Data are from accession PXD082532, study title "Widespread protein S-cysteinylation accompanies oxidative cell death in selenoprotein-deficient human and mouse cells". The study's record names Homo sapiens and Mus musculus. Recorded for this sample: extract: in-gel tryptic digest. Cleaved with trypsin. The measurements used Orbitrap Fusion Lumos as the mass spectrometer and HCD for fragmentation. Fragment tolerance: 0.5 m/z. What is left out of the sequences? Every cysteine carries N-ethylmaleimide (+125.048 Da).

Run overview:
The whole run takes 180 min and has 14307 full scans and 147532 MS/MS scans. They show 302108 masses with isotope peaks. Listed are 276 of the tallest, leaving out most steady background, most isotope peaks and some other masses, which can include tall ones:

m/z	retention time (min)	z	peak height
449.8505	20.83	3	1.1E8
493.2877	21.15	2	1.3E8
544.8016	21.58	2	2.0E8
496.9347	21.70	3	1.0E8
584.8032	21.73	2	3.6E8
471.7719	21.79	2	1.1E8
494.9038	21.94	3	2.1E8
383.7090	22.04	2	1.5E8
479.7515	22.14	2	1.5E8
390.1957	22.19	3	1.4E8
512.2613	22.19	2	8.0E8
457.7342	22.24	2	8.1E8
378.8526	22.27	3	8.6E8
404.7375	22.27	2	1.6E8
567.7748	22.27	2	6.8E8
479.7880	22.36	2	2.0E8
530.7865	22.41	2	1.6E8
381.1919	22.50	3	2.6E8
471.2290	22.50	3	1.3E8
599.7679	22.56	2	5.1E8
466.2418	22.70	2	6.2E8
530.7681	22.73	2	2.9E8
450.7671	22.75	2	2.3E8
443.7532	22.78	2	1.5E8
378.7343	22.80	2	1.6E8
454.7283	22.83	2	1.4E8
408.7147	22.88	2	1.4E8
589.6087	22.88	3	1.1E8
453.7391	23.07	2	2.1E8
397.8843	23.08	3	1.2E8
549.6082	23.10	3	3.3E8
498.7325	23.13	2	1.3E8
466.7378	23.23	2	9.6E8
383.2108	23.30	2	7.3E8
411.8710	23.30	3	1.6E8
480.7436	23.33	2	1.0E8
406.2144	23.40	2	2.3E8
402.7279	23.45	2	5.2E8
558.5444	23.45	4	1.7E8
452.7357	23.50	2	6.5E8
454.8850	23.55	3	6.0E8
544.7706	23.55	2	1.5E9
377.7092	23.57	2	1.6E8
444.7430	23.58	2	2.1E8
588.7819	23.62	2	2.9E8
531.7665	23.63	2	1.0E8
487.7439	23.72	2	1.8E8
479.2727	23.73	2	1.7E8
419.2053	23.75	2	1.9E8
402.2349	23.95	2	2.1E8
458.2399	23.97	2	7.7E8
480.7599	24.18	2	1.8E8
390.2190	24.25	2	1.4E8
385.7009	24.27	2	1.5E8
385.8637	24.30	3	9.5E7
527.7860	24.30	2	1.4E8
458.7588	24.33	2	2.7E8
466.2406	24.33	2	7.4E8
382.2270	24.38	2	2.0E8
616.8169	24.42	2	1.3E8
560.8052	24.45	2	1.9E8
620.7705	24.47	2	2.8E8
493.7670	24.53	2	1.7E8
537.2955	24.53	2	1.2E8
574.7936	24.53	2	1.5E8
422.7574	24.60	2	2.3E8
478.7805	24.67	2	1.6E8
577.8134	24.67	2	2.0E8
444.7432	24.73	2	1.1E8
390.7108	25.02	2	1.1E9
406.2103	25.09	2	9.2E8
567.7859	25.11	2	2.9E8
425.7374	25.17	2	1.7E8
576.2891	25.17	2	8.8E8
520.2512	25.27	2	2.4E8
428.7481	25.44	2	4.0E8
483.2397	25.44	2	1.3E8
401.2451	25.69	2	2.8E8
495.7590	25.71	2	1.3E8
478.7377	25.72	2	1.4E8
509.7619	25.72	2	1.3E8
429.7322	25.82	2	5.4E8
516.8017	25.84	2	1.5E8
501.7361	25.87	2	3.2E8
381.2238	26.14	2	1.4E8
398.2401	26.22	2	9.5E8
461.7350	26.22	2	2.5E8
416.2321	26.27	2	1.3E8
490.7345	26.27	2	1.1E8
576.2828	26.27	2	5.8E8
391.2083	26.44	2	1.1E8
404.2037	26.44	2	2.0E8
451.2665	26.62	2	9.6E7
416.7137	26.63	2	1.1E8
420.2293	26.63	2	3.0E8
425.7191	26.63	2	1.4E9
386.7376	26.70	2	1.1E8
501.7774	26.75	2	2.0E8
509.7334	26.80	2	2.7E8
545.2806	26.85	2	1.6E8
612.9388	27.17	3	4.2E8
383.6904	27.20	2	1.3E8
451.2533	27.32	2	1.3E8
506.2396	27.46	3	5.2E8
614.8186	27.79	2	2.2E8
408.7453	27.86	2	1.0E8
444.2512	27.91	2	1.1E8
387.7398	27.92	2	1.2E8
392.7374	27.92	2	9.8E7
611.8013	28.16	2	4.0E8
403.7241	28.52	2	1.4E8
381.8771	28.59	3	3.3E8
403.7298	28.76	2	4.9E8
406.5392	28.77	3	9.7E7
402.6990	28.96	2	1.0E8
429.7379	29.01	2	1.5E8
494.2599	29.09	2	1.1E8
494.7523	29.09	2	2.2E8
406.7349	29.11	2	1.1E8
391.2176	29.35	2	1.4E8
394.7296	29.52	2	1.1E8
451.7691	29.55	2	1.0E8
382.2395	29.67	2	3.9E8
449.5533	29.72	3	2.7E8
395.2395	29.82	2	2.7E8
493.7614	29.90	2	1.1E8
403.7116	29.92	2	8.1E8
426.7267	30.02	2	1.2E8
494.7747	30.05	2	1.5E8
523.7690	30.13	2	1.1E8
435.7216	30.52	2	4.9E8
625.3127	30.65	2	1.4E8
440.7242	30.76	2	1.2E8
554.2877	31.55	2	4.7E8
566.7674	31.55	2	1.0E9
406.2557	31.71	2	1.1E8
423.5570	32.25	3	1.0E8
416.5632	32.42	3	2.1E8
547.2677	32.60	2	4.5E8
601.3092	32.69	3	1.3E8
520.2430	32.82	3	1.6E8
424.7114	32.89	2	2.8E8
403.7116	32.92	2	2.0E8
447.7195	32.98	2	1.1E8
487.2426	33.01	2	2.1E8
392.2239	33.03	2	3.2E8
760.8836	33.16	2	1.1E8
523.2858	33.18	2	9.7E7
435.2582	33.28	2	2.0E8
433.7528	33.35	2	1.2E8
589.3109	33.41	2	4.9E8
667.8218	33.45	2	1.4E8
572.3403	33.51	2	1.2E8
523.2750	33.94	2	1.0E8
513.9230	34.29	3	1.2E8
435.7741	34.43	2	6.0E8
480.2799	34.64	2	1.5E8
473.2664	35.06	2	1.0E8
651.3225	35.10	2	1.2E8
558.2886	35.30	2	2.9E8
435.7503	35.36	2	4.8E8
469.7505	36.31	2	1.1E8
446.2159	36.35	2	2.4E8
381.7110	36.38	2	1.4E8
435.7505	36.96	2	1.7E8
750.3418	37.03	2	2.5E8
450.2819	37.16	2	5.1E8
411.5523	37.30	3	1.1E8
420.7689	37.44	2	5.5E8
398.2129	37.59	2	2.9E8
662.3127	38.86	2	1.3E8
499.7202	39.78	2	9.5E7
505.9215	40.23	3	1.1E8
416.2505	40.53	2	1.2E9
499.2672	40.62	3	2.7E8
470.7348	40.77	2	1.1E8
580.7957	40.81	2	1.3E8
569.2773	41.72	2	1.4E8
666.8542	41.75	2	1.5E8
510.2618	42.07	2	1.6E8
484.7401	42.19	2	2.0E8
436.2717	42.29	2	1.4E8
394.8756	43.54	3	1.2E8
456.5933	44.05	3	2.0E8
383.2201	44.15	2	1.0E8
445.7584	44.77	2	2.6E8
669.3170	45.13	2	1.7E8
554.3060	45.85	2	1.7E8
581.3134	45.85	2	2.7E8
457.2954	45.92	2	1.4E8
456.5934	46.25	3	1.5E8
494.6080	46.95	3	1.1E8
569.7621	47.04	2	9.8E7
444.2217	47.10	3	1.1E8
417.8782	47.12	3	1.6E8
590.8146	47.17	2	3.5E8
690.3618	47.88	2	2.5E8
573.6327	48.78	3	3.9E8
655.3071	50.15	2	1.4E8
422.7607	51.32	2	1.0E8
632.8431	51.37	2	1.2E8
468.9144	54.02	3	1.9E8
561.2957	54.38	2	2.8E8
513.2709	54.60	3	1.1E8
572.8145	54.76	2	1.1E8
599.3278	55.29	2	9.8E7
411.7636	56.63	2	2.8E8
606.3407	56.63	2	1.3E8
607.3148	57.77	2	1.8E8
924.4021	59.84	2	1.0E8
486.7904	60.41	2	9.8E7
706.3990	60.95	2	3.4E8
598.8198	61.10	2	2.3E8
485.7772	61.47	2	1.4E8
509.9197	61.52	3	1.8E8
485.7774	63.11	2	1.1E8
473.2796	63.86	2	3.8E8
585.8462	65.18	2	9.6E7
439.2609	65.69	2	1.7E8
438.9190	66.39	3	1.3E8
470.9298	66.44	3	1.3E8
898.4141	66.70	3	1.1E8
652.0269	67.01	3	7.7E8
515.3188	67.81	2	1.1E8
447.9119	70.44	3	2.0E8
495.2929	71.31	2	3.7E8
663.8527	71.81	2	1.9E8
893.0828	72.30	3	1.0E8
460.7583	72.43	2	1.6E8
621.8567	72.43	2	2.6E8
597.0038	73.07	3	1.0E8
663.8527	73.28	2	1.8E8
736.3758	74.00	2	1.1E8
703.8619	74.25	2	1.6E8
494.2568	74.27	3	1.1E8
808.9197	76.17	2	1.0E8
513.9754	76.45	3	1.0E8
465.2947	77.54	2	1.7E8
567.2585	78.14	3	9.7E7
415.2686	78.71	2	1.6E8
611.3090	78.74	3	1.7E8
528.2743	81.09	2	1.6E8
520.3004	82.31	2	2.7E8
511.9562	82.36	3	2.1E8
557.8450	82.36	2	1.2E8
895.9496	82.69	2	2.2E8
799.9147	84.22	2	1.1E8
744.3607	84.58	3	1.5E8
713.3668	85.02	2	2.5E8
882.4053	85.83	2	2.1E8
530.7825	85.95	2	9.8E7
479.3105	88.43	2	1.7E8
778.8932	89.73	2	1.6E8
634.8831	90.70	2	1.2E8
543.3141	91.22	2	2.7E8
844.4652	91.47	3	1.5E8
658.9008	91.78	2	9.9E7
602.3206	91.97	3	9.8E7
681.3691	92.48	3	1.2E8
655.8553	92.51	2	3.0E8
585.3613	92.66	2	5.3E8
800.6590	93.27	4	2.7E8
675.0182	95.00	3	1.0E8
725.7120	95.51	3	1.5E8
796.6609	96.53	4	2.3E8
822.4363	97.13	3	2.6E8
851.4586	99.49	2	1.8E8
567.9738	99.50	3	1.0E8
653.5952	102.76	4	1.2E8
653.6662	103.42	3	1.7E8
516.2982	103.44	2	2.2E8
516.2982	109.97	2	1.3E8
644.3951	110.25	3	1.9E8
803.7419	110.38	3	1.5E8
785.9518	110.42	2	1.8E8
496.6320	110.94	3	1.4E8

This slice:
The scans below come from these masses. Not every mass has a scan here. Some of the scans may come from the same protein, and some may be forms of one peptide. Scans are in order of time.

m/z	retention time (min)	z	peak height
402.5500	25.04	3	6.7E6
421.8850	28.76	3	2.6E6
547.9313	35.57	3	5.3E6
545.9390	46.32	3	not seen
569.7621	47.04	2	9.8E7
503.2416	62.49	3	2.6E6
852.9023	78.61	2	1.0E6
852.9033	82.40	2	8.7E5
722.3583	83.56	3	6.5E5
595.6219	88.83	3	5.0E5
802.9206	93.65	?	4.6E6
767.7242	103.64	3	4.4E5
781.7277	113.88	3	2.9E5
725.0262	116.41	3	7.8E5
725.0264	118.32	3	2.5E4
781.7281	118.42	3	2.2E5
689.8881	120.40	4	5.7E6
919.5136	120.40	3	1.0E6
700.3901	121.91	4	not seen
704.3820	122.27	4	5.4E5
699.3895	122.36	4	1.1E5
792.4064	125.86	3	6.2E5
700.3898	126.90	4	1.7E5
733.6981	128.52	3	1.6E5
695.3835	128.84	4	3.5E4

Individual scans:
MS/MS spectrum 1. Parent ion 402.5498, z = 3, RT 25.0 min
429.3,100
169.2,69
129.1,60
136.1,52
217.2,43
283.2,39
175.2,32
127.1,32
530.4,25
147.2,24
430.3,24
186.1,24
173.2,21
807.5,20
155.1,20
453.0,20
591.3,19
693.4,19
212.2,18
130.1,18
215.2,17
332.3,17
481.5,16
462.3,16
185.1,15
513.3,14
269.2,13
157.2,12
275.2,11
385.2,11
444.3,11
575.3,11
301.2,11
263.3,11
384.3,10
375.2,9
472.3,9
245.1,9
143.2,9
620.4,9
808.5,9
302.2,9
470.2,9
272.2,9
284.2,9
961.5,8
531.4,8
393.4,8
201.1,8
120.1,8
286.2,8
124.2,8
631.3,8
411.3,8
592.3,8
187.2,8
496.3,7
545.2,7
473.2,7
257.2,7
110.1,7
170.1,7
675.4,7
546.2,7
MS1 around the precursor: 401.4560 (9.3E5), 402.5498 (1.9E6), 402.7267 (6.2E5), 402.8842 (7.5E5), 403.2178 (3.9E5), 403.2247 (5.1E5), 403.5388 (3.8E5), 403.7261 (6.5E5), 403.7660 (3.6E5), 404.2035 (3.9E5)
Suggested sequence: IMGPNYTPGKK (99%)
From: Elongation factor 2 (EEF2, P13639, Homo sapiens)
Peak assignments: y4 429.3, y1-H2O 129.1, imm. Y 136.1, a2 217.2, y5 530.4, y1 147.2, y4 M+1 430.3, y7 807.5, y8 2+ 453.0, y6 693.4, y4 2+ 215.2, y3 332.3, y9 2+ 481.5, b5 513.3, y2 275.2, b2 245.1, y7 M+1 808.5, y9 961.5, y5 M+1 531.4, y4-H2O 411.3, b5-NH3 496.3, y6-H2O 675.4

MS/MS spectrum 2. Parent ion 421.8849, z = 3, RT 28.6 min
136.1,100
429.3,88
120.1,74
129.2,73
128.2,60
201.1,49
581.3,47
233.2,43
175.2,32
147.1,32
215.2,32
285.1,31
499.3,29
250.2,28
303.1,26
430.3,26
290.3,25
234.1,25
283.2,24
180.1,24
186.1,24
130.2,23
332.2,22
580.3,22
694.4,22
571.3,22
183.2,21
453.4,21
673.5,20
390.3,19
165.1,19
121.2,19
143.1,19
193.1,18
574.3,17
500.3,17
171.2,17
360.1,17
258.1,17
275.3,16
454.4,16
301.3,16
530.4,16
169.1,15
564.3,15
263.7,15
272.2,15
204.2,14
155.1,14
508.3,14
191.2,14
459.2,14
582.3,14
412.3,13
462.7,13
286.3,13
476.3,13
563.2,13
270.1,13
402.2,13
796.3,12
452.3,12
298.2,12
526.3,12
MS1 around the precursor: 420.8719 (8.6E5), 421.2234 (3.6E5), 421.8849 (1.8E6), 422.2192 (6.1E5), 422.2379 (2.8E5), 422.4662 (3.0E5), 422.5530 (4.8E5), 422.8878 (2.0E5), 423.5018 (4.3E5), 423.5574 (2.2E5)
Against scan 1, this peptide measures about 58.01 Da heavier. Shared peaks include that scan's y1, y2, y3, y4, y4 2+ and y5. Shifted by that mass: scan 1's b2 to 303.1, b5 to 571.3.
Suggested sequence: (ac)-IM(ox)GPNYTPGKK (99%)
From: Elongation factor 2 (EEF2, P13639, Homo sapiens)
Peak assignments: imm. Y 136.1, y4 429.3, y1-H2O 129.2, a1 128.2, y1 147.1, y4 2+ 215.2, b2-H2O 285.1, b2 303.1, y4 M+1 430.3, y3 332.2, b5 571.3, b3 360.1, y2 275.3, y5 530.4, y4-NH3 412.3

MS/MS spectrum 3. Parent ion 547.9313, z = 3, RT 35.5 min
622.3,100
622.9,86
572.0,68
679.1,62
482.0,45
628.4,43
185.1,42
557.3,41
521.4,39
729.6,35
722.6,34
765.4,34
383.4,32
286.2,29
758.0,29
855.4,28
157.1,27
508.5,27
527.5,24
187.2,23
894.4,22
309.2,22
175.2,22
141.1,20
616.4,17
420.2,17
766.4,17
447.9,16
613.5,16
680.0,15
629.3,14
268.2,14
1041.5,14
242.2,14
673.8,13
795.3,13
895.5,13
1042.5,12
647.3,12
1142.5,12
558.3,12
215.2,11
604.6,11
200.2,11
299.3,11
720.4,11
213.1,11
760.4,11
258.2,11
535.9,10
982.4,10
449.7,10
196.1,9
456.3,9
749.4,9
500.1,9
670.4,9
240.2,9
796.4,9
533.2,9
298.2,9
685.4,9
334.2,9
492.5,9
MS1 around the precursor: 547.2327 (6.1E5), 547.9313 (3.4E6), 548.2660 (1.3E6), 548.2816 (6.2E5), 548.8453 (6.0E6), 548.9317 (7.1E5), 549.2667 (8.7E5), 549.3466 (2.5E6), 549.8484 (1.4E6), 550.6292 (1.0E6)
Suggested sequence: (+26)-TGTITTFEHAHNMR (80%)
From: Elongation factor 2 (EEF2, P13639, Homo sapiens), if the peptide is right
Peak assignments: y10 2+ 622.3, y9 2+ 572.0, y11 2+ 679.1, y5 628.4, b2 185.1, y4 557.3, y8 2+ 521.4, y12 2+ 729.6, y6 765.4, y6 2+ 383.4, b3 286.2, y13 2+ 758.0, a2 or y1-H2O 157.1, y7 894.4, y1 175.2, y3 420.2, y6 M+1 766.4, y7 2+ 447.9, y5 M+1 629.3, b3-H2O 268.2, y8 1041.5, y7 M+1 895.5, y9 1142.5, y4 M+1 558.3, a3 258.2

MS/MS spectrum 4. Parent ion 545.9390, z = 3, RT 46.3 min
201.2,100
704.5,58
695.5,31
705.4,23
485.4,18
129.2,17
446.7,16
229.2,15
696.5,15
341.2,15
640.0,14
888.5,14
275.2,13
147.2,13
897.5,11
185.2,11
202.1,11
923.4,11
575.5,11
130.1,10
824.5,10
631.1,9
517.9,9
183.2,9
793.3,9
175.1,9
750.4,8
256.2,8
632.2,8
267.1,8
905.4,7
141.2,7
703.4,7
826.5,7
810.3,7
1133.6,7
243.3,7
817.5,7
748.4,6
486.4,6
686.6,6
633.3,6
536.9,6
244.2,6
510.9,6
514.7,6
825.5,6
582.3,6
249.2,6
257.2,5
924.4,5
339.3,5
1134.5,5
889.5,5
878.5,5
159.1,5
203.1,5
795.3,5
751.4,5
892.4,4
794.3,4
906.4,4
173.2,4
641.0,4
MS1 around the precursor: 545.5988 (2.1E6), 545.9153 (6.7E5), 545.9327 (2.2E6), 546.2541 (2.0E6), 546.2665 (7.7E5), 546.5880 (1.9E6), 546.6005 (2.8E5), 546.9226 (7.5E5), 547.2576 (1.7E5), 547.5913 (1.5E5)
Suggested sequence: DLEEDHACIPIKK (98%)
From: Elongation factor 2 (EEF2, P13639, Homo sapiens)
Peak assignments: a2 201.2, y11 2+ 704.5, y11-H2O 2+ 695.5, y4 485.4, b2 229.2, y10 2+ 640.0, y2 275.2, y1 147.2, y7 897.5, y9 2+ 575.5, y10-H2O 2+ 631.1, y8 2+ 517.9, y6 826.5, b7 810.3, y4 2+ 243.3, y4 M+1 486.4

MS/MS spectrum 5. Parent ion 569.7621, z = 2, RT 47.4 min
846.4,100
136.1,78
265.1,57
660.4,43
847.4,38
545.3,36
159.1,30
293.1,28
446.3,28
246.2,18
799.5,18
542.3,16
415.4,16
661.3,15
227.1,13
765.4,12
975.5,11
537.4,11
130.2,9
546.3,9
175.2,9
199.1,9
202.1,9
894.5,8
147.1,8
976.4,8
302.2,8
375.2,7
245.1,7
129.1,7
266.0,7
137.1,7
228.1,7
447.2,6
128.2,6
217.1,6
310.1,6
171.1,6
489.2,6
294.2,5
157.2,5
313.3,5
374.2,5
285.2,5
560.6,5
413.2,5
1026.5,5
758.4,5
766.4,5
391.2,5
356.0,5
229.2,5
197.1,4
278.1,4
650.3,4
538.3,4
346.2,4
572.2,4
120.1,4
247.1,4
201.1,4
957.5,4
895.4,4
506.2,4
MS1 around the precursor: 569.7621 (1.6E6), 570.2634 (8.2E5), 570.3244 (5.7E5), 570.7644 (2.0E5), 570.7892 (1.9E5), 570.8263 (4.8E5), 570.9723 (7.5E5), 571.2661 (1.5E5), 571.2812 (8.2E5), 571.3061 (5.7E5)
Suggested sequence: YEWDVAEAR (99%)
From: Elongation factor 2 (EEF2, P13639, Homo sapiens)
Peak assignments: y7 846.4, a2 265.1, y6 660.4, y7 M+1 847.4, y5 545.3, imm. W 159.1, b2 293.1, y4 446.3, y2 246.2, y6 M+1 661.3, y8 975.5, y5 M+1 546.3, y1 175.2, y8 M+1 976.4, y3 375.2, y4 M+1 447.2, y1-H2O 157.2, y8-H2O 957.5

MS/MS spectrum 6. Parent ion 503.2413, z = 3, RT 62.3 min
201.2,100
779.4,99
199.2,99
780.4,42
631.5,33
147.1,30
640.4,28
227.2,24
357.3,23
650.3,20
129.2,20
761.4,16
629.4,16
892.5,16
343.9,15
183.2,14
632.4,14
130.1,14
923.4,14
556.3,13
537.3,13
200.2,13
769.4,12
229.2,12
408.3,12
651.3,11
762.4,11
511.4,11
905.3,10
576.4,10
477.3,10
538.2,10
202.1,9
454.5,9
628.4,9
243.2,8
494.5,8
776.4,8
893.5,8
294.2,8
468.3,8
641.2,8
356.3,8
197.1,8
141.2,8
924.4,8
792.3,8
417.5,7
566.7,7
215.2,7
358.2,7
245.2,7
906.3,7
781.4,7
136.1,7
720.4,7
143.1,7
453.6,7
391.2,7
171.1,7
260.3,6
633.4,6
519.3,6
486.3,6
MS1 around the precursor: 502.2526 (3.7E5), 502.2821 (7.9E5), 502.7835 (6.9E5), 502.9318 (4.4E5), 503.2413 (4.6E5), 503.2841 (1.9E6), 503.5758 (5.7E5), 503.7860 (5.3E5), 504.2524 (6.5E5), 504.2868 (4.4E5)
Compared with scan 4, this peptide measures about 128.09 Da lighter. The peaks in common include scan 4's b2 and y1. Moved by the same mass, divided by the ion's charge: scan 4's y4 to 357.3 (y3 here), y7 to 769.4 (y6 here), y9 2+ to 511.4 (y8 2+ here), y11 2+ to 640.4 (y10 2+ here).
Suggested sequence: DLEEDHACIPIK (99%)
From: Elongation factor 2 (EEF2, P13639, Homo sapiens)
Peak assignments: a2 201.2, y10-H2O 2+ 631.5, y1 147.1, y10 2+ 640.4, y3 357.3, y1-H2O 129.2, y6 769.4, b2 229.2, y8 2+ 511.4, y2-NH3 243.2, b7-H2O 792.3, y2 260.3

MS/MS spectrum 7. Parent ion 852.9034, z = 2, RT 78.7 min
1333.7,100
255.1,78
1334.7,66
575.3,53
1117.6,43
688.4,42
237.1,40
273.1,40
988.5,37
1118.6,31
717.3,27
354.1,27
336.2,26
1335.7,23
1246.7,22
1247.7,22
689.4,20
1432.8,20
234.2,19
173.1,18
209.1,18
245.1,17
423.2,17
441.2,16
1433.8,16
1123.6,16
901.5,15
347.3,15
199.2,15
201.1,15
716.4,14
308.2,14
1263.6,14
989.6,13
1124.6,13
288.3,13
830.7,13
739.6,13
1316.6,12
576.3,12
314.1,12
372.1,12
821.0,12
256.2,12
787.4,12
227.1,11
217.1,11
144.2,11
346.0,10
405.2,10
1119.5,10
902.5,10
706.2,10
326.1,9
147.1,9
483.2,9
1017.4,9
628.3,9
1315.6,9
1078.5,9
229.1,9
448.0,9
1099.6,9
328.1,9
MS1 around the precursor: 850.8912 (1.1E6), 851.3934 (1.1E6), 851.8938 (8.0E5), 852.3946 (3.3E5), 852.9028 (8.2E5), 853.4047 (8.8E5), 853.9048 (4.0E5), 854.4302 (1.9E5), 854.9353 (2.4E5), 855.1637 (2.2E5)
Suggested sequence: (ac)-ETVSEESNVLCLSK (85%)
From: Elongation factor 2 (EEF2, P13639, Homo sapiens)
Peak assignments: y11 1333.7, b2-H2O 255.1, y11 M+1 1334.7, y4 575.3, y9 1117.6, y5 688.4, b2 273.1, y8 988.5, y9 M+1 1118.6, b6 717.3, b3-H2O 354.1, y10 1246.7, y10 M+1 1247.7, y12 1432.8, y2 234.2, a2 245.1, b4-H2O 441.2, y12 M+1 1433.8, y7 901.5, y3 347.3, y8 M+1 989.6, y11-NH3 1316.6, y4 M+1 576.3, b3 372.1, y6 787.4, y2-NH3 217.1, a1 144.2, y7 M+1 902.5, y1 147.1, b9 1017.4, y11-H2O 1315.6, y9-H2O 1099.6

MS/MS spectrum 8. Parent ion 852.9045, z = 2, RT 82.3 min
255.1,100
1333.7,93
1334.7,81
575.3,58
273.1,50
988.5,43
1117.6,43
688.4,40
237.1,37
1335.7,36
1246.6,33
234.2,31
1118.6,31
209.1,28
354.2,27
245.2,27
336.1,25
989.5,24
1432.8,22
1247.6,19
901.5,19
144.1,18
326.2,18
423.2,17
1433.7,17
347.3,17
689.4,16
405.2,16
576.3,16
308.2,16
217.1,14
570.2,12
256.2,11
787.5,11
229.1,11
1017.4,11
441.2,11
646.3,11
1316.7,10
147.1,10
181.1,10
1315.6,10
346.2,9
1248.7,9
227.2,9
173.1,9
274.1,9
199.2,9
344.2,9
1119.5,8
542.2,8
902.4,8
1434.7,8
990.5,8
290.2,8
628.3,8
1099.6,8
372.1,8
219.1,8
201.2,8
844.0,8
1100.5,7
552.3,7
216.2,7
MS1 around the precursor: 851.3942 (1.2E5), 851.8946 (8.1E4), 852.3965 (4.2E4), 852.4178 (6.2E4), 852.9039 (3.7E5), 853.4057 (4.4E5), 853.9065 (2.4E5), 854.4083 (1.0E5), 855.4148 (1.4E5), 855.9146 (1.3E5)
Same precursor as scan 7, but 4 min later. The peaks in common include that scan's y5, y6, y7, y8, y9, y10, y11 and y12.
Suggested sequence: (ac)-ETVSEESNVLCLSK (85%)
From: Elongation factor 2 (EEF2, P13639, Homo sapiens)
Peak assignments: b2-H2O 255.1, y11 1333.7, y11 M+1 1334.7, y4 575.3, b2 273.1, y8 988.5, y9 1117.6, y5 688.4, y10 1246.6, y2 234.2, y9 M+1 1118.6, b3-H2O 354.2, a2 245.2, y8 M+1 989.5, y12 1432.8, y10 M+1 1247.6, y7 901.5, a1 144.1, y12 M+1 1433.7, y3 347.3, y4 M+1 576.3, y2-NH3 217.1, b5-H2O 570.2, y6 787.5, b9 1017.4, b4-H2O 441.2, y11-NH3 1316.7, y1 147.1, y11-H2O 1315.6, a3 344.2, y7 M+1 902.4, y9-H2O 1099.6, b3 372.1, prec-H2O 2+ 844.0, y2-H2O 216.2

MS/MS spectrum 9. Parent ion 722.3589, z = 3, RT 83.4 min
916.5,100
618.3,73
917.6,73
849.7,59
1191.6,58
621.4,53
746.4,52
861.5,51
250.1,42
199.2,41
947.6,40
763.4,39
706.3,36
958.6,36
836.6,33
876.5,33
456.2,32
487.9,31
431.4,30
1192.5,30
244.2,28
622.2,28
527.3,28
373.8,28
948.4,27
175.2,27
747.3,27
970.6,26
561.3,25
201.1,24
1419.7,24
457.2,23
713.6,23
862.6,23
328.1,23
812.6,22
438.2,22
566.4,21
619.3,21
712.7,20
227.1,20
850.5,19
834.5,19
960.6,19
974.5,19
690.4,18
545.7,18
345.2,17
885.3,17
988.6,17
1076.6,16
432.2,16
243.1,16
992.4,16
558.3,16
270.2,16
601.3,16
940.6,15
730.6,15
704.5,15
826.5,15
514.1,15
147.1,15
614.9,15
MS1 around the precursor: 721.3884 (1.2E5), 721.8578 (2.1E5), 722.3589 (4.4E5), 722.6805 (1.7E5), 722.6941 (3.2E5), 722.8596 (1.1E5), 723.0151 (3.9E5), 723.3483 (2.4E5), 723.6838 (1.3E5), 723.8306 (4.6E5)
Suggested sequence: unknown

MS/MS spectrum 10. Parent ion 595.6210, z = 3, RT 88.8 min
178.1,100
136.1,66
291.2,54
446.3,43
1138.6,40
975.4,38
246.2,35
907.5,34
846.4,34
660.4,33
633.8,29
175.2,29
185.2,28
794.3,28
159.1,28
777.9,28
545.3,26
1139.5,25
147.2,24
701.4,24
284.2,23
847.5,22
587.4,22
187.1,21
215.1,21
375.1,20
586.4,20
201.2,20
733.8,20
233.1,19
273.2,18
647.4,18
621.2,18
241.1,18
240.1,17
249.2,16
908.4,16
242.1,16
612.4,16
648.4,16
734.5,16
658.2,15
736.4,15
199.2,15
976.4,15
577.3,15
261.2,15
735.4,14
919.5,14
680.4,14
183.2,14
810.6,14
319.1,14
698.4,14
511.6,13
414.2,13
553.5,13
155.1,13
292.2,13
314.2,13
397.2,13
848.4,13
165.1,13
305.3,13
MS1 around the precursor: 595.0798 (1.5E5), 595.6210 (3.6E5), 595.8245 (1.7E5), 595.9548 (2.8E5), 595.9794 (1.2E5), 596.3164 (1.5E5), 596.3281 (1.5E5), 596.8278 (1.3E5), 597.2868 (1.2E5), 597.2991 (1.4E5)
Relative to scan 5, this peptide measures about 646.33 Da heavier. The peaks in common include scan 5's y1, y2, y3, y4, y5, y6, y7 and y8.
Suggested sequence: (ac)-YLAEKYEWDVAEAR (85%)
From: Elongation factor 2 (EEF2, P13639, Homo sapiens)
Peak assignments: a1 178.1, imm. Y 136.1, a2 291.2, y4 446.3, y9 1138.6, y8 975.4, y2 246.2, y7 846.4, y6 660.4, y10 2+ 633.8, y1 175.2, imm. W 159.1, y5 545.3, y9 M+1 1139.5, y7 M+1 847.5, y3 375.1, y12 2+ 733.8, y5 2+ 273.2, b5 647.4, y8 M+1 976.4, b2 319.1, y11 2+ 698.4

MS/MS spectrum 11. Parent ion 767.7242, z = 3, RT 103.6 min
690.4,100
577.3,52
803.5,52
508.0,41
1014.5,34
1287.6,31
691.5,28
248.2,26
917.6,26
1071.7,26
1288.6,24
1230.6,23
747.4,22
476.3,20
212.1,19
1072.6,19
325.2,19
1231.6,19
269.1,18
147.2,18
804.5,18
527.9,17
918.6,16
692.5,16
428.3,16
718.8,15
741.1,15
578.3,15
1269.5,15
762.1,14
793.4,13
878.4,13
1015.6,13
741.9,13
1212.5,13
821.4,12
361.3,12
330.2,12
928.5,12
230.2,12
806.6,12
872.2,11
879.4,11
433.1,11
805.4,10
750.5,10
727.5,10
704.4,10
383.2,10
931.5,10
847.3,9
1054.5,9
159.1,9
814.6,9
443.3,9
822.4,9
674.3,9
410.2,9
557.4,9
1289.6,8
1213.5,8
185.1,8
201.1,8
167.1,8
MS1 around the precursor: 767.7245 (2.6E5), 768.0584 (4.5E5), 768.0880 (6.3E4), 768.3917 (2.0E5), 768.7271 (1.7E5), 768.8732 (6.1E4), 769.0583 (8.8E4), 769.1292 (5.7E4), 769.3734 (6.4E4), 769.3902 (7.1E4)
Suggested sequence: KIWCFGPDGTGPNILTDITK (99%)
From: Elongation factor 2 (EEF2, P13639, Homo sapiens)
Peak assignments: y6 690.4, y5 577.3, y7 803.5, y9 2+ 508.0, y9 1014.5, b11 1287.6, y6 M+1 691.5, y2 248.2, y8 917.6, y10 1071.7, b11 M+1 1288.6, b10 1230.6, y4 476.3, b10 M+1 1231.6, y1 147.2, y7 M+1 804.5, y8 M+1 918.6, b3 428.3, b13-H2O 2+ or y15-H2O 2+ 741.1, y5 M+1 578.3, y9 M+1 1015.6, b10-H2O 1212.5, y3 361.3, y2-H2O 230.2, b14 2+ 806.6, b8-H2O 1054.5, imm. W 159.1, b10-H2O M+1 1213.5

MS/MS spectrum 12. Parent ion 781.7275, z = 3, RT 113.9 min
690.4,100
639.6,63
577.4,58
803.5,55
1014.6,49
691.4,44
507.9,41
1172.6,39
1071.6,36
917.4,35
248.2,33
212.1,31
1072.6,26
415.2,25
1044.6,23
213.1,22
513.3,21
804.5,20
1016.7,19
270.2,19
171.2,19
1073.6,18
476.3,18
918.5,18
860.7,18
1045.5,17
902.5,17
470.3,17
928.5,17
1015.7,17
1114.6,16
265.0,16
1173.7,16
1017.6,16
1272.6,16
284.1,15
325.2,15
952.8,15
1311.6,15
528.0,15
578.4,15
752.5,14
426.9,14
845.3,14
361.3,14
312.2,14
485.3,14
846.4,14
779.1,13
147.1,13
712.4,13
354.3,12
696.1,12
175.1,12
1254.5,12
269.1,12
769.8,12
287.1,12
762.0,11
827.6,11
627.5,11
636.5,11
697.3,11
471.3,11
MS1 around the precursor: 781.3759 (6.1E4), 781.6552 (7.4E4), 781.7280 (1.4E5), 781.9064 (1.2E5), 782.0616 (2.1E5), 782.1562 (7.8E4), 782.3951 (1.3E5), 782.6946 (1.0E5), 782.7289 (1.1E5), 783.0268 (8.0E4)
Against scan 11, this peptide measures about 42.01 Da heavier. Recurring here: that scan's y4, y5, y6, y7, y8, y9, y9 2+ and y10. Moved by the same mass, divided by the ion's charge: that scan's b3 to 470.3, b10 to 1272.6, b14 2+ to 827.6.
Suggested sequence: (ac)-KIWCFGPDGTGPNILTDITK (85%)
From: Elongation factor 2 (EEF2, P13639, Homo sapiens)
Peak assignments: y6 690.4, y5 577.4, y7 803.5, y9 1014.6, y6 M+1 691.4, y9 2+ 507.9, y11 1172.6, y10 1071.6, y8 917.4, y2 248.2, y10 M+1 1072.6, y7 M+1 804.5, b1 171.2, y4 476.3, y8 M+1 918.5, b6 902.5, b3 470.3, y17-H2O 2+ 928.5, y9 M+1 1015.7, b8 1114.6, y11 M+1 1173.7, b10 1272.6, b2 284.1, b11-H2O 1311.6, y5 M+1 578.4, b5 845.3, y3 361.3, y1 147.1, y14-H2O 2+ 712.4, b13-H2O 2+ 762.0, b14 2+ 827.6

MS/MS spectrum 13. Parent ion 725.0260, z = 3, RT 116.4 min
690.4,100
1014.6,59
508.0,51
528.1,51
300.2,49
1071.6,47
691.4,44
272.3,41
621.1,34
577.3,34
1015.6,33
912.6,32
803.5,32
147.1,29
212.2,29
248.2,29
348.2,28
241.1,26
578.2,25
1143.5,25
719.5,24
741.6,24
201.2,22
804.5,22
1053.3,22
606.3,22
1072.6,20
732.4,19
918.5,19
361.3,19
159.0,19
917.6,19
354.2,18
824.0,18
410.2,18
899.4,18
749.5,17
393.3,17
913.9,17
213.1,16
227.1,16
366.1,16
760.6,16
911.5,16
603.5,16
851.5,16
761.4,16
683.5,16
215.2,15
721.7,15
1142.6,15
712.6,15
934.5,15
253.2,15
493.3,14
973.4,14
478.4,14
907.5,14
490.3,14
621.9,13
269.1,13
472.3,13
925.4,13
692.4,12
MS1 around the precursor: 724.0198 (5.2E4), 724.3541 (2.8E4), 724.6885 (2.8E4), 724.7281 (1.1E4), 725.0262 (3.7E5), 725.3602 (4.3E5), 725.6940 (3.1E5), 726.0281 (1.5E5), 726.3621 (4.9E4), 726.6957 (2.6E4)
Relative to scan 11, this peptide measures about 128.09 Da lighter. Shared peaks include scan 11's y3, y5, y6, y7, y8, y9, y9 2+ and y10. Moved by the same mass: that scan's b3 to 300.2 (b2 here).
Suggested sequence: IWCFGPDGTGPNILTDITK (99%)
From: Elongation factor 2 (EEF2, P13639, Homo sapiens)
Peak assignments: y6 690.4, y9 1014.6, y9 2+ 508.0, b3 528.1, b2 300.2, y10 1071.6, y6 M+1 691.4, a2 272.3, y5 577.3, y9 M+1 1015.6, y7 803.5, y1 147.1, y2 248.2, y10 M+1 1072.6, b5 732.4, y3 361.3, imm. W 159.0, y8 917.6, y14 2+ 721.7, a8 973.4

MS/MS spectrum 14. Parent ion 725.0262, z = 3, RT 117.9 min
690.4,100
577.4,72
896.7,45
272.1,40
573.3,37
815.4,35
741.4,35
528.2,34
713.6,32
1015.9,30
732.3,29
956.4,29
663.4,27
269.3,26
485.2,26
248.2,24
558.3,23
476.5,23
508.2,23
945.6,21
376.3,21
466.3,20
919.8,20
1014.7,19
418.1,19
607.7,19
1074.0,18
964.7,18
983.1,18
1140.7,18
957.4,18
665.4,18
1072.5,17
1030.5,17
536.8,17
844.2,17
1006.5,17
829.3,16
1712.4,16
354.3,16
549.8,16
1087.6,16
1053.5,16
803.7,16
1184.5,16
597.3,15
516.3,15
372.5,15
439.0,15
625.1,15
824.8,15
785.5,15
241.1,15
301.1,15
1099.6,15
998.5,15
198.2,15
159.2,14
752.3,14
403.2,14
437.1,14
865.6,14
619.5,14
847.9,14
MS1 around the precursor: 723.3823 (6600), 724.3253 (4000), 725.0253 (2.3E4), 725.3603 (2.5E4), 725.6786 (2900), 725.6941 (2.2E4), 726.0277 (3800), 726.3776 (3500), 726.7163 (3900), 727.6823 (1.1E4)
Same precursor as scan 13, but 2 min later. Recurring here: that scan's b3, b5, y2, y5, y6, y9 and y9 2+.
Suggested sequence: IWCFGPDGTGPNILTDITK (99%)
From: Elongation factor 2 (EEF2, P13639, Homo sapiens)
Peak assignments: y6 690.4, y5 577.4, a2 272.1, b3 528.2, b5 732.3, y2 248.2, y9 2+ 508.2, y9 1014.7, y18 2+ 1030.5, b6 829.3, y7-H2O 785.5, imm. W 159.2

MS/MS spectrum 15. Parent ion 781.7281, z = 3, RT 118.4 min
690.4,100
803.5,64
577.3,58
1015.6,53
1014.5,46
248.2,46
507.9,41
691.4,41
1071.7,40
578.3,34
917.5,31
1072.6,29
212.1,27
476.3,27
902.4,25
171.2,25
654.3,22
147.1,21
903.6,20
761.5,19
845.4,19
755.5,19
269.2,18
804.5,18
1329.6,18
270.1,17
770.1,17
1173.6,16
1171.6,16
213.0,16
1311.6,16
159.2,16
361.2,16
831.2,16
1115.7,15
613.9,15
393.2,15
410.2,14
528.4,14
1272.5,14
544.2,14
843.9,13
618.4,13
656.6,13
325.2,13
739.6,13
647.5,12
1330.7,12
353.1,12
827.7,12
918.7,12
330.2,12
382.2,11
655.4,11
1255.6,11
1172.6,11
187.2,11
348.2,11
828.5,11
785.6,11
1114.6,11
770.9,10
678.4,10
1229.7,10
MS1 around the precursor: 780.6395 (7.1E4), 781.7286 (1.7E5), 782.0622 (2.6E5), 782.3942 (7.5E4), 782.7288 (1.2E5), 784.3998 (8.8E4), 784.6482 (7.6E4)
The same precursor as scan 12, but 5 min later. Recurring here: that scan's y4, y5, y6, y7, y8, y9, y9 2+ and y10.
Suggested sequence: (ac)-KIWCFGPDGTGPNILTDITK (80%)
From: Elongation factor 2 (EEF2, P13639, Homo sapiens), if the peptide is right
Peak assignments: y6 690.4, y7 803.5, y5 577.3, y9 1014.5, y2 248.2, y9 2+ 507.9, y6 M+1 691.4, y10 1071.7, y8 917.5, y10 M+1 1072.6, y4 476.3, b6 902.4, b1 171.2, y1 147.1, b5 845.4, y7 M+1 804.5, b11 1329.6, b9 1171.6, b11-H2O 1311.6, imm. W 159.2, y3 361.2, b10 1272.5, b11 M+1 1330.7, b14 2+ 827.7, y8 M+1 918.7, b8 1114.6, b13 2+ 770.9, y12 1229.7

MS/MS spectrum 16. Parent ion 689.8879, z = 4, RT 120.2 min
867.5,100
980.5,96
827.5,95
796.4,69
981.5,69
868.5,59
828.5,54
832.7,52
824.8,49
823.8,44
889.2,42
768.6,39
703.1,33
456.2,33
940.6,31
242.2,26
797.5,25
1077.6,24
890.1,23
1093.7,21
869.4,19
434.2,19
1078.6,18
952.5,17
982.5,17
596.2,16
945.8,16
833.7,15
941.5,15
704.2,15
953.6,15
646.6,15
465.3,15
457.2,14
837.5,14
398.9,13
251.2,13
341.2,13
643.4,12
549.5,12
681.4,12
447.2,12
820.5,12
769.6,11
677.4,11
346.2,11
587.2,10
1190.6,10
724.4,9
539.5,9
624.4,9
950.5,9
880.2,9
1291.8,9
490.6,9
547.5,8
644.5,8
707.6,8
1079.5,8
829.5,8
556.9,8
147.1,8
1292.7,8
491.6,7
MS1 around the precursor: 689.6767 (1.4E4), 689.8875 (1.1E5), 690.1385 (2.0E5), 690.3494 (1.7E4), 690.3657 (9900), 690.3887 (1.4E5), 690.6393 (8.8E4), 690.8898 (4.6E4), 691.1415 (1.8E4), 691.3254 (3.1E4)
Suggested sequence: RWLPAGDALLQMITIHLPSPVTAQK (99%)
From: Elongation factor 2 (EEF2, P13639, Homo sapiens)
Peak assignments: b8 867.5, b9 980.5, y8 827.5, b7 796.4, b9 M+1 981.5, b8 M+1 868.5, y8 M+1 828.5, y15 2+ 832.7, y16 2+ 889.2, y14 2+ 768.6, y13 2+ 703.1, b3 456.2, y9 940.6, b7 M+1 797.5, y10 1077.6, b10 1093.7, b8 2+ 434.2, y10 M+1 1078.6, a9 952.5, y11 2+ 596.2, y17 2+ 945.8, y9 M+1 941.5, y12 2+ 646.6, b7 2+ 398.9, b6 2+ 341.2, y6 643.4, b6 681.4, y4 447.2, y3 346.2, y11 1190.6, b13-H2O 2+ 724.4, y10 2+ 539.5, b5 624.4, y16-H2O 2+ 880.2, y12 1291.8, b10 2+ 547.5, y1 147.1, y12 M+1 1292.7

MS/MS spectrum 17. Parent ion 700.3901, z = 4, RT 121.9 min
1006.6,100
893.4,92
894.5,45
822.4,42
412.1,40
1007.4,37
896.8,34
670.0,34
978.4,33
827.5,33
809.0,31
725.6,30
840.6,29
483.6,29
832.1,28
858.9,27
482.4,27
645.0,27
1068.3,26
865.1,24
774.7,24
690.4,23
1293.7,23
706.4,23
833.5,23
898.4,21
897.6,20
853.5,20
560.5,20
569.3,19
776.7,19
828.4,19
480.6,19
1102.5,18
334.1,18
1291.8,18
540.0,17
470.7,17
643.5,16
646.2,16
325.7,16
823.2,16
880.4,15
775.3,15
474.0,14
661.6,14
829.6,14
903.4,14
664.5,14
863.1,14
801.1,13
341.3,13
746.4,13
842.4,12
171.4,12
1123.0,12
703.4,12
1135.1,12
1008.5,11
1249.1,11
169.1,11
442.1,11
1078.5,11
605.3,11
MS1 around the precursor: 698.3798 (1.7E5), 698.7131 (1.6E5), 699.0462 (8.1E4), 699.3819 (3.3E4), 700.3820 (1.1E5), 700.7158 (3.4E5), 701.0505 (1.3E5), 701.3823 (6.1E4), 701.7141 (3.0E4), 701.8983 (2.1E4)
Relative to scan 16, this peptide measures about 42.01 Da heavier. The peaks in common include scan 16's y6, y8, y12 and y13 2+.
Suggested sequence: (+26)-RWLPAGDALLQM(ox)ITIHLPSPVTAQK (70%)
From: Elongation factor 2 (EEF2, P13639, Homo sapiens), if the peptide is right
Peak assignments: b9 1006.6, b8 893.4, b8 M+1 894.5, b7 822.4, b7 2+ 412.1, b9 M+1 1007.4, y16 2+ 896.8, y8 827.5, y15 2+ 840.6, b3 482.4, b6-NH3 or b18 3+ 690.4, b10 2+ 560.5, y14 2+ 776.7, y8 M+1 828.4, y12 1291.8, y6 643.5, b5 2+ 325.7, b7 M+1 823.2, a2 341.3, b23 3+ 842.4, y13 2+ 703.4, b19 2+ 1078.5

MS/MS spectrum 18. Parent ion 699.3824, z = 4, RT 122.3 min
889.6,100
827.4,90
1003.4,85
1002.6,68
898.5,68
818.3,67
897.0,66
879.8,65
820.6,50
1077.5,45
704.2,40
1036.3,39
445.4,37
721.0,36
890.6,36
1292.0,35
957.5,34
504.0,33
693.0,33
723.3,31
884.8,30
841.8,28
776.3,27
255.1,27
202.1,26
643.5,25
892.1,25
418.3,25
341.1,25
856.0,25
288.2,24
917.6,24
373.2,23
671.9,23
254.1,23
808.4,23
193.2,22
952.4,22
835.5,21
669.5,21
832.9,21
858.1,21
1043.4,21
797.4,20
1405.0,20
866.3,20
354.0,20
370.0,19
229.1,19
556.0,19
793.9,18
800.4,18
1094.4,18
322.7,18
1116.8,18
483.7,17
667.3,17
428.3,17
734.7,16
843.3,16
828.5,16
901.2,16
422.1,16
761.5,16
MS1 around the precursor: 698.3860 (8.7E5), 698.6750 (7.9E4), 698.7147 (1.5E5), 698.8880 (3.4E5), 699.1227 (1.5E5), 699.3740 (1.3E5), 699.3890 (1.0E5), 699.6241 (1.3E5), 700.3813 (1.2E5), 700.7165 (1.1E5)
Relative to scan 16, the neutral mass is about 37.98 Da heavier. Recurring here: scan 16's b6 2+, y6, y8, y10 and y12.
Suggested sequence: RWLPAGDALLQM(ox)ITIHLPSPVTAQK + a sodium ion in place of a proton (+21.982 Da) (site open) (90%)
From: Elongation factor 2 (EEF2, P13639, Homo sapiens)
Peak assignments: b8 889.6, y8 827.4, b9 1002.6, b7 or y23 3+ 818.3, y16 2+ 897.0, y10 1077.5, b8 2+ 445.4, b8 M+1 890.6, y12 1292.0, y14 2+ 776.3, y6 643.5, b6 2+ 341.1, y13 1405.0, b7-H2O 800.4, a3 428.3, y8 M+1 828.5

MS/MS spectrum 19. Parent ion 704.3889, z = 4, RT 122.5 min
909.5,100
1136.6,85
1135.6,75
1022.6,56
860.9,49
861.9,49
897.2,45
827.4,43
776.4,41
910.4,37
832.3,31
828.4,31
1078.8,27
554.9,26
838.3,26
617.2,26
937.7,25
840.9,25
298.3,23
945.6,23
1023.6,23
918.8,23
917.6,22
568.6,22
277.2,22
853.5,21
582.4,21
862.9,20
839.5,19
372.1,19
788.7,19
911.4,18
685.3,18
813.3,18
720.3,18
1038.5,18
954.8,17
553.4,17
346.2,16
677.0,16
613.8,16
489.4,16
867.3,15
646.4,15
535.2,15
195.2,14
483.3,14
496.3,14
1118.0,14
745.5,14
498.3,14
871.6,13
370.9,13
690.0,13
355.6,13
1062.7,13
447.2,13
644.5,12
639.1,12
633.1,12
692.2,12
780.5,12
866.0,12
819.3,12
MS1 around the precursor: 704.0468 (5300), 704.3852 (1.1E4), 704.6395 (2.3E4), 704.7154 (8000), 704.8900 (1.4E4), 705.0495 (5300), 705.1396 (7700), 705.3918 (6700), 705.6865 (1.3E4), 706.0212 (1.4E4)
Against scan 18, the neutral mass is about 20.03 Da heavier. Recurring here: scan 18's y8, y14 2+ and y16 2+. Shifted by that mass: that scan's b8 to 909.5, b9 to 1022.6.
Suggested sequence: (ac)-RWLPAGDALLQM(ox)ITIHLPSPVTAQK (70%)
From: Elongation factor 2 (EEF2, P13639, Homo sapiens), if the peptide is right
Peak assignments: b8 909.5, b10 1135.6, b9 1022.6, y16 2+ 897.2, y8 827.4, y14 2+ 776.4, b8 M+1 910.4, b7 838.3, y15 2+ 840.9, b4 2+ 298.3, b9 M+1 1023.6, b14 2+ 813.3, y3 346.2, y12 2+ 646.4, b3 498.3, y4 447.2

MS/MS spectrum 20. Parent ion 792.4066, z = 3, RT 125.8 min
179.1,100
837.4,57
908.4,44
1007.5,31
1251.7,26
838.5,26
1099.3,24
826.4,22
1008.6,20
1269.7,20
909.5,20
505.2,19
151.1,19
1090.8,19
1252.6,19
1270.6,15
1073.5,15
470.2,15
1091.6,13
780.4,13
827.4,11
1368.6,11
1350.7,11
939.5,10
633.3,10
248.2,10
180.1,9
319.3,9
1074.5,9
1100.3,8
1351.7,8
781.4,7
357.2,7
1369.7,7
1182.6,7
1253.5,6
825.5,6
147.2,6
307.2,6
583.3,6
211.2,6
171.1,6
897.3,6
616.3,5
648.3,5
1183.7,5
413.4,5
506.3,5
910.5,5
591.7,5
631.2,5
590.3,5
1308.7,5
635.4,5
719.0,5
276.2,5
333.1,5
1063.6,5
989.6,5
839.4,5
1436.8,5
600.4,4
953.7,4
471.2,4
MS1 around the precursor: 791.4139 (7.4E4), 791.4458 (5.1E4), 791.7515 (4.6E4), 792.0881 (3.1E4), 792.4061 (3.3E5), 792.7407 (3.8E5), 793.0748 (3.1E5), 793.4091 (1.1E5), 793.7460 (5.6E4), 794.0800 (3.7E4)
Suggested sequence: unknown

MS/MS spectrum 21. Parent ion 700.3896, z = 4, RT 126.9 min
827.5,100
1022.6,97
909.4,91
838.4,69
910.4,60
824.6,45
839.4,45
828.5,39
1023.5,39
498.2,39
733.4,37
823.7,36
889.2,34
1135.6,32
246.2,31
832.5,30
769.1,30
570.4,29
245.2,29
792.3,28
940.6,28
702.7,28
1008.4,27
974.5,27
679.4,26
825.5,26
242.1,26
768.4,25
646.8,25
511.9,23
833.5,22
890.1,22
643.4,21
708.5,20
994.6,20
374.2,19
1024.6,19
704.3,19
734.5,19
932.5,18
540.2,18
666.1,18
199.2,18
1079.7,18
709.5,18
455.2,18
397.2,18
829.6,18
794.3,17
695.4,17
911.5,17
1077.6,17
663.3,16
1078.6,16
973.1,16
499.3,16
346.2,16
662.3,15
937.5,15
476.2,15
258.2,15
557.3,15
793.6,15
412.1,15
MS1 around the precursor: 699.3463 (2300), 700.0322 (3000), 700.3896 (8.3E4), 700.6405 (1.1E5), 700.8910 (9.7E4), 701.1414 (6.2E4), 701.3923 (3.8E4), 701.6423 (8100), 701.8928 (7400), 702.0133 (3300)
Against scan 16, the neutral mass is about 42.01 Da heavier. Shared peaks include scan 16's y3, y6, y8, y9, y10, y14 2+, y15 2+ and y16 2+. Shifted by that mass, divided by the ion's charge: scan 16's b3 to 498.2, b7 to 838.4, b8 to 909.4, b8 2+ to 455.2, b9 to 1022.6.
Suggested sequence: (ac)-RWLPAGDALLQMITIHLPSPVTAQK (75%)
From: Elongation factor 2 (EEF2, P13639, Homo sapiens), if the peptide is right
Peak assignments: y8 827.5, b9 1022.6, b8 909.4, b7 838.4, b8 M+1 910.4, b7 M+1 839.4, y8 M+1 828.5, b9 M+1 1023.5, b3 498.2, y16 2+ 889.2, b10 1135.6, y15 2+ 832.5, y9 940.6, y14 2+ 768.4, b9 2+ 511.9, y6 643.4, b1 199.2, b8 2+ 455.2, a6 695.4, y10 1077.6, b3 M+1 499.3, y3 346.2, y2-NH3 258.2

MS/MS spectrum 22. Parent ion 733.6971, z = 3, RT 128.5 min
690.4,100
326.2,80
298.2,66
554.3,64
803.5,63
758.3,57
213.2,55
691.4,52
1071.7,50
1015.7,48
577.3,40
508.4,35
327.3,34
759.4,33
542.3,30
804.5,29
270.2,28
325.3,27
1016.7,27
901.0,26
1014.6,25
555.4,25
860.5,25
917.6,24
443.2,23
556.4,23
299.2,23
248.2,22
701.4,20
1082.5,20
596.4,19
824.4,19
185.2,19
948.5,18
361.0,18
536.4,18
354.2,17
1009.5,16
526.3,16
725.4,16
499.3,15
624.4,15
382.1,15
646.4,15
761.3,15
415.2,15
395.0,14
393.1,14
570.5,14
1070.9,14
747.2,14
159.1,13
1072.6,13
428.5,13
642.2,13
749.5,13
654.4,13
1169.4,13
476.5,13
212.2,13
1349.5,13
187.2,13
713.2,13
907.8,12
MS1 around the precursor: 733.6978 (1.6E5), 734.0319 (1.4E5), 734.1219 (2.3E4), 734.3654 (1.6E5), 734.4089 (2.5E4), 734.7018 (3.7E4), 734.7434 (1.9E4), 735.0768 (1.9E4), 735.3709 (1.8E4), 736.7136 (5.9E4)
Compared with scan 14, this peptide measures about 26.01 Da heavier. Recurring here: that scan's y2, y5, y6 and y9. Moved by the same mass: scan 14's b3 to 554.3, b5 to 758.3.
Suggested sequence: (+26)-IWCFGPDGTGPNILTDITK (90%)
From: Elongation factor 2 (EEF2, P13639, Homo sapiens)
Peak assignments: y6 690.4, b2 326.2, a2 298.2, b3 554.3, y7 803.5, b5 758.3, y6 M+1 691.4, y10 1071.7, y5 577.3, b5 M+1 759.4, y7 M+1 804.5, y9 1014.6, b3 M+1 555.4, y8 917.6, y2 248.2, b4 701.4, y10 2+ 536.4, b8-H2O 1009.5, a3 526.3, imm. W 159.1, y10 M+1 1072.6

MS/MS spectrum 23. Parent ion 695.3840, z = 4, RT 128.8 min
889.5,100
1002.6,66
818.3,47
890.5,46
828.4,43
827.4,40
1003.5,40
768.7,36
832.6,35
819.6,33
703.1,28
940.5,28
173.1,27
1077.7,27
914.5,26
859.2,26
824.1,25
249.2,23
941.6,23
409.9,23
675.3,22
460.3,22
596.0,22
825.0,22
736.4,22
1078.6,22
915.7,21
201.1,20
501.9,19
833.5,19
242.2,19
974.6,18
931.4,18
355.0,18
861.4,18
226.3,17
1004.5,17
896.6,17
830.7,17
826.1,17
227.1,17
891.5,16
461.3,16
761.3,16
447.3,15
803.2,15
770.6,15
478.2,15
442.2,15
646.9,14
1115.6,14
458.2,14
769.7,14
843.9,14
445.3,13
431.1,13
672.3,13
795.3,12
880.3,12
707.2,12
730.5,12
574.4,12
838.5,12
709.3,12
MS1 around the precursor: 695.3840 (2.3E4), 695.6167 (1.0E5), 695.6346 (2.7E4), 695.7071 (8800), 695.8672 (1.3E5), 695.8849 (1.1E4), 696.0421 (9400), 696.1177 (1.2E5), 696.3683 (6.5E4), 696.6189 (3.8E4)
Relative to scan 18, this peptide measures about 15.99 Da lighter. Recurring here: scan 18's b8 2+, b9, y8 and y10. Shifted by that mass, divided by the ion's charge: that scan's y14 2+ to 768.7.
Suggested sequence: RWLPAGDALLQMITIHLPSPVTAQK, carrying a sodium ion in place of a proton (+21.982 Da) at an undetermined site (90%)
From: Elongation factor 2 (EEF2, P13639, Homo sapiens)
Peak assignments: b8 or y16 2+ 889.5, b9 1002.6, b7 818.3, y8 827.4, b9 M+1 1003.5, y14 2+ 768.7, y15 2+ 832.6, y13 2+ 703.1, y9 940.5, y10 1077.7, b7 2+ 409.9, y11 2+ 596.0, y10 M+1 1078.6, b9 2+ 501.9, y4 447.3, b10 1115.6, b8 2+ 445.3, b14 2+ 795.3, y7 730.5

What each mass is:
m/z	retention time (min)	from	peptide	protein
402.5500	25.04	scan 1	IMGPNYTPGKK	EEF2
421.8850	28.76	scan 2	(ac)-IM(ox)GPNYTPGKK	EEF2
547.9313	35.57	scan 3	(+26)-TGTITTFEHAHNMR (uncertain)	EEF2, if the peptide is right
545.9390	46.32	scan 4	DLEEDHACIPIKK	EEF2
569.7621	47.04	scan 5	YEWDVAEAR	EEF2
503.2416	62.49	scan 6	DLEEDHACIPIK	EEF2
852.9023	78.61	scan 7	(ac)-ETVSEESNVLCLSK	EEF2
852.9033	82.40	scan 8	(ac)-ETVSEESNVLCLSK	EEF2
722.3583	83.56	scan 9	unassigned	-
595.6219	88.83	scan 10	(ac)-YLAEKYEWDVAEAR	EEF2
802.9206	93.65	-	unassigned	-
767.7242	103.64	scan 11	KIWCFGPDGTGPNILTDITK	EEF2
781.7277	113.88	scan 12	(ac)-KIWCFGPDGTGPNILTDITK	EEF2
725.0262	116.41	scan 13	IWCFGPDGTGPNILTDITK	EEF2
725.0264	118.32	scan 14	IWCFGPDGTGPNILTDITK	EEF2
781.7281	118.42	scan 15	(ac)-KIWCFGPDGTGPNILTDITK (uncertain)	EEF2, if the peptide is right
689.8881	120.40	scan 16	RWLPAGDALLQMITIHLPSPVTAQK	EEF2
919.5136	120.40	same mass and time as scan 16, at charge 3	RWLPAGDALLQMITIHLPSPVTAQK	EEF2
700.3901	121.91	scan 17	(+26)-RWLPAGDALLQM(ox)ITIHLPSPVTAQK (uncertain)	EEF2, if the peptide is right
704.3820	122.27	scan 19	(ac)-RWLPAGDALLQM(ox)ITIHLPSPVTAQK (uncertain)	EEF2, if the peptide is right
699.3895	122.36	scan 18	RWLPAGDALLQM(ox)ITIHLPSPVTAQK with a sodium ion in place of a proton (+21.982 Da) (unlocalised)	EEF2
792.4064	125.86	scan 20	unassigned	-
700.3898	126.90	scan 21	(ac)-RWLPAGDALLQMITIHLPSPVTAQK (uncertain)	EEF2, if the peptide is right
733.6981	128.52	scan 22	(+26)-IWCFGPDGTGPNILTDITK	EEF2
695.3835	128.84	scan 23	RWLPAGDALLQMITIHLPSPVTAQK + a sodium ion in place of a proton (+21.982 Da) (site open)	EEF2

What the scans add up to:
- Scans 1, 2, 4, 5, 6, 7, 8, 10, 11, 12, 13, 14, 16, 18, 22 and 23: 9 peptides of Elongation factor 2 (EEF2, P13639, Homo sapiens). These scans cover residues 342-366, 429-439, 560-572, 581-594 and 634-667 of its 858 residues. Scans 3, 15, 17, 19 and 21 may belong here too.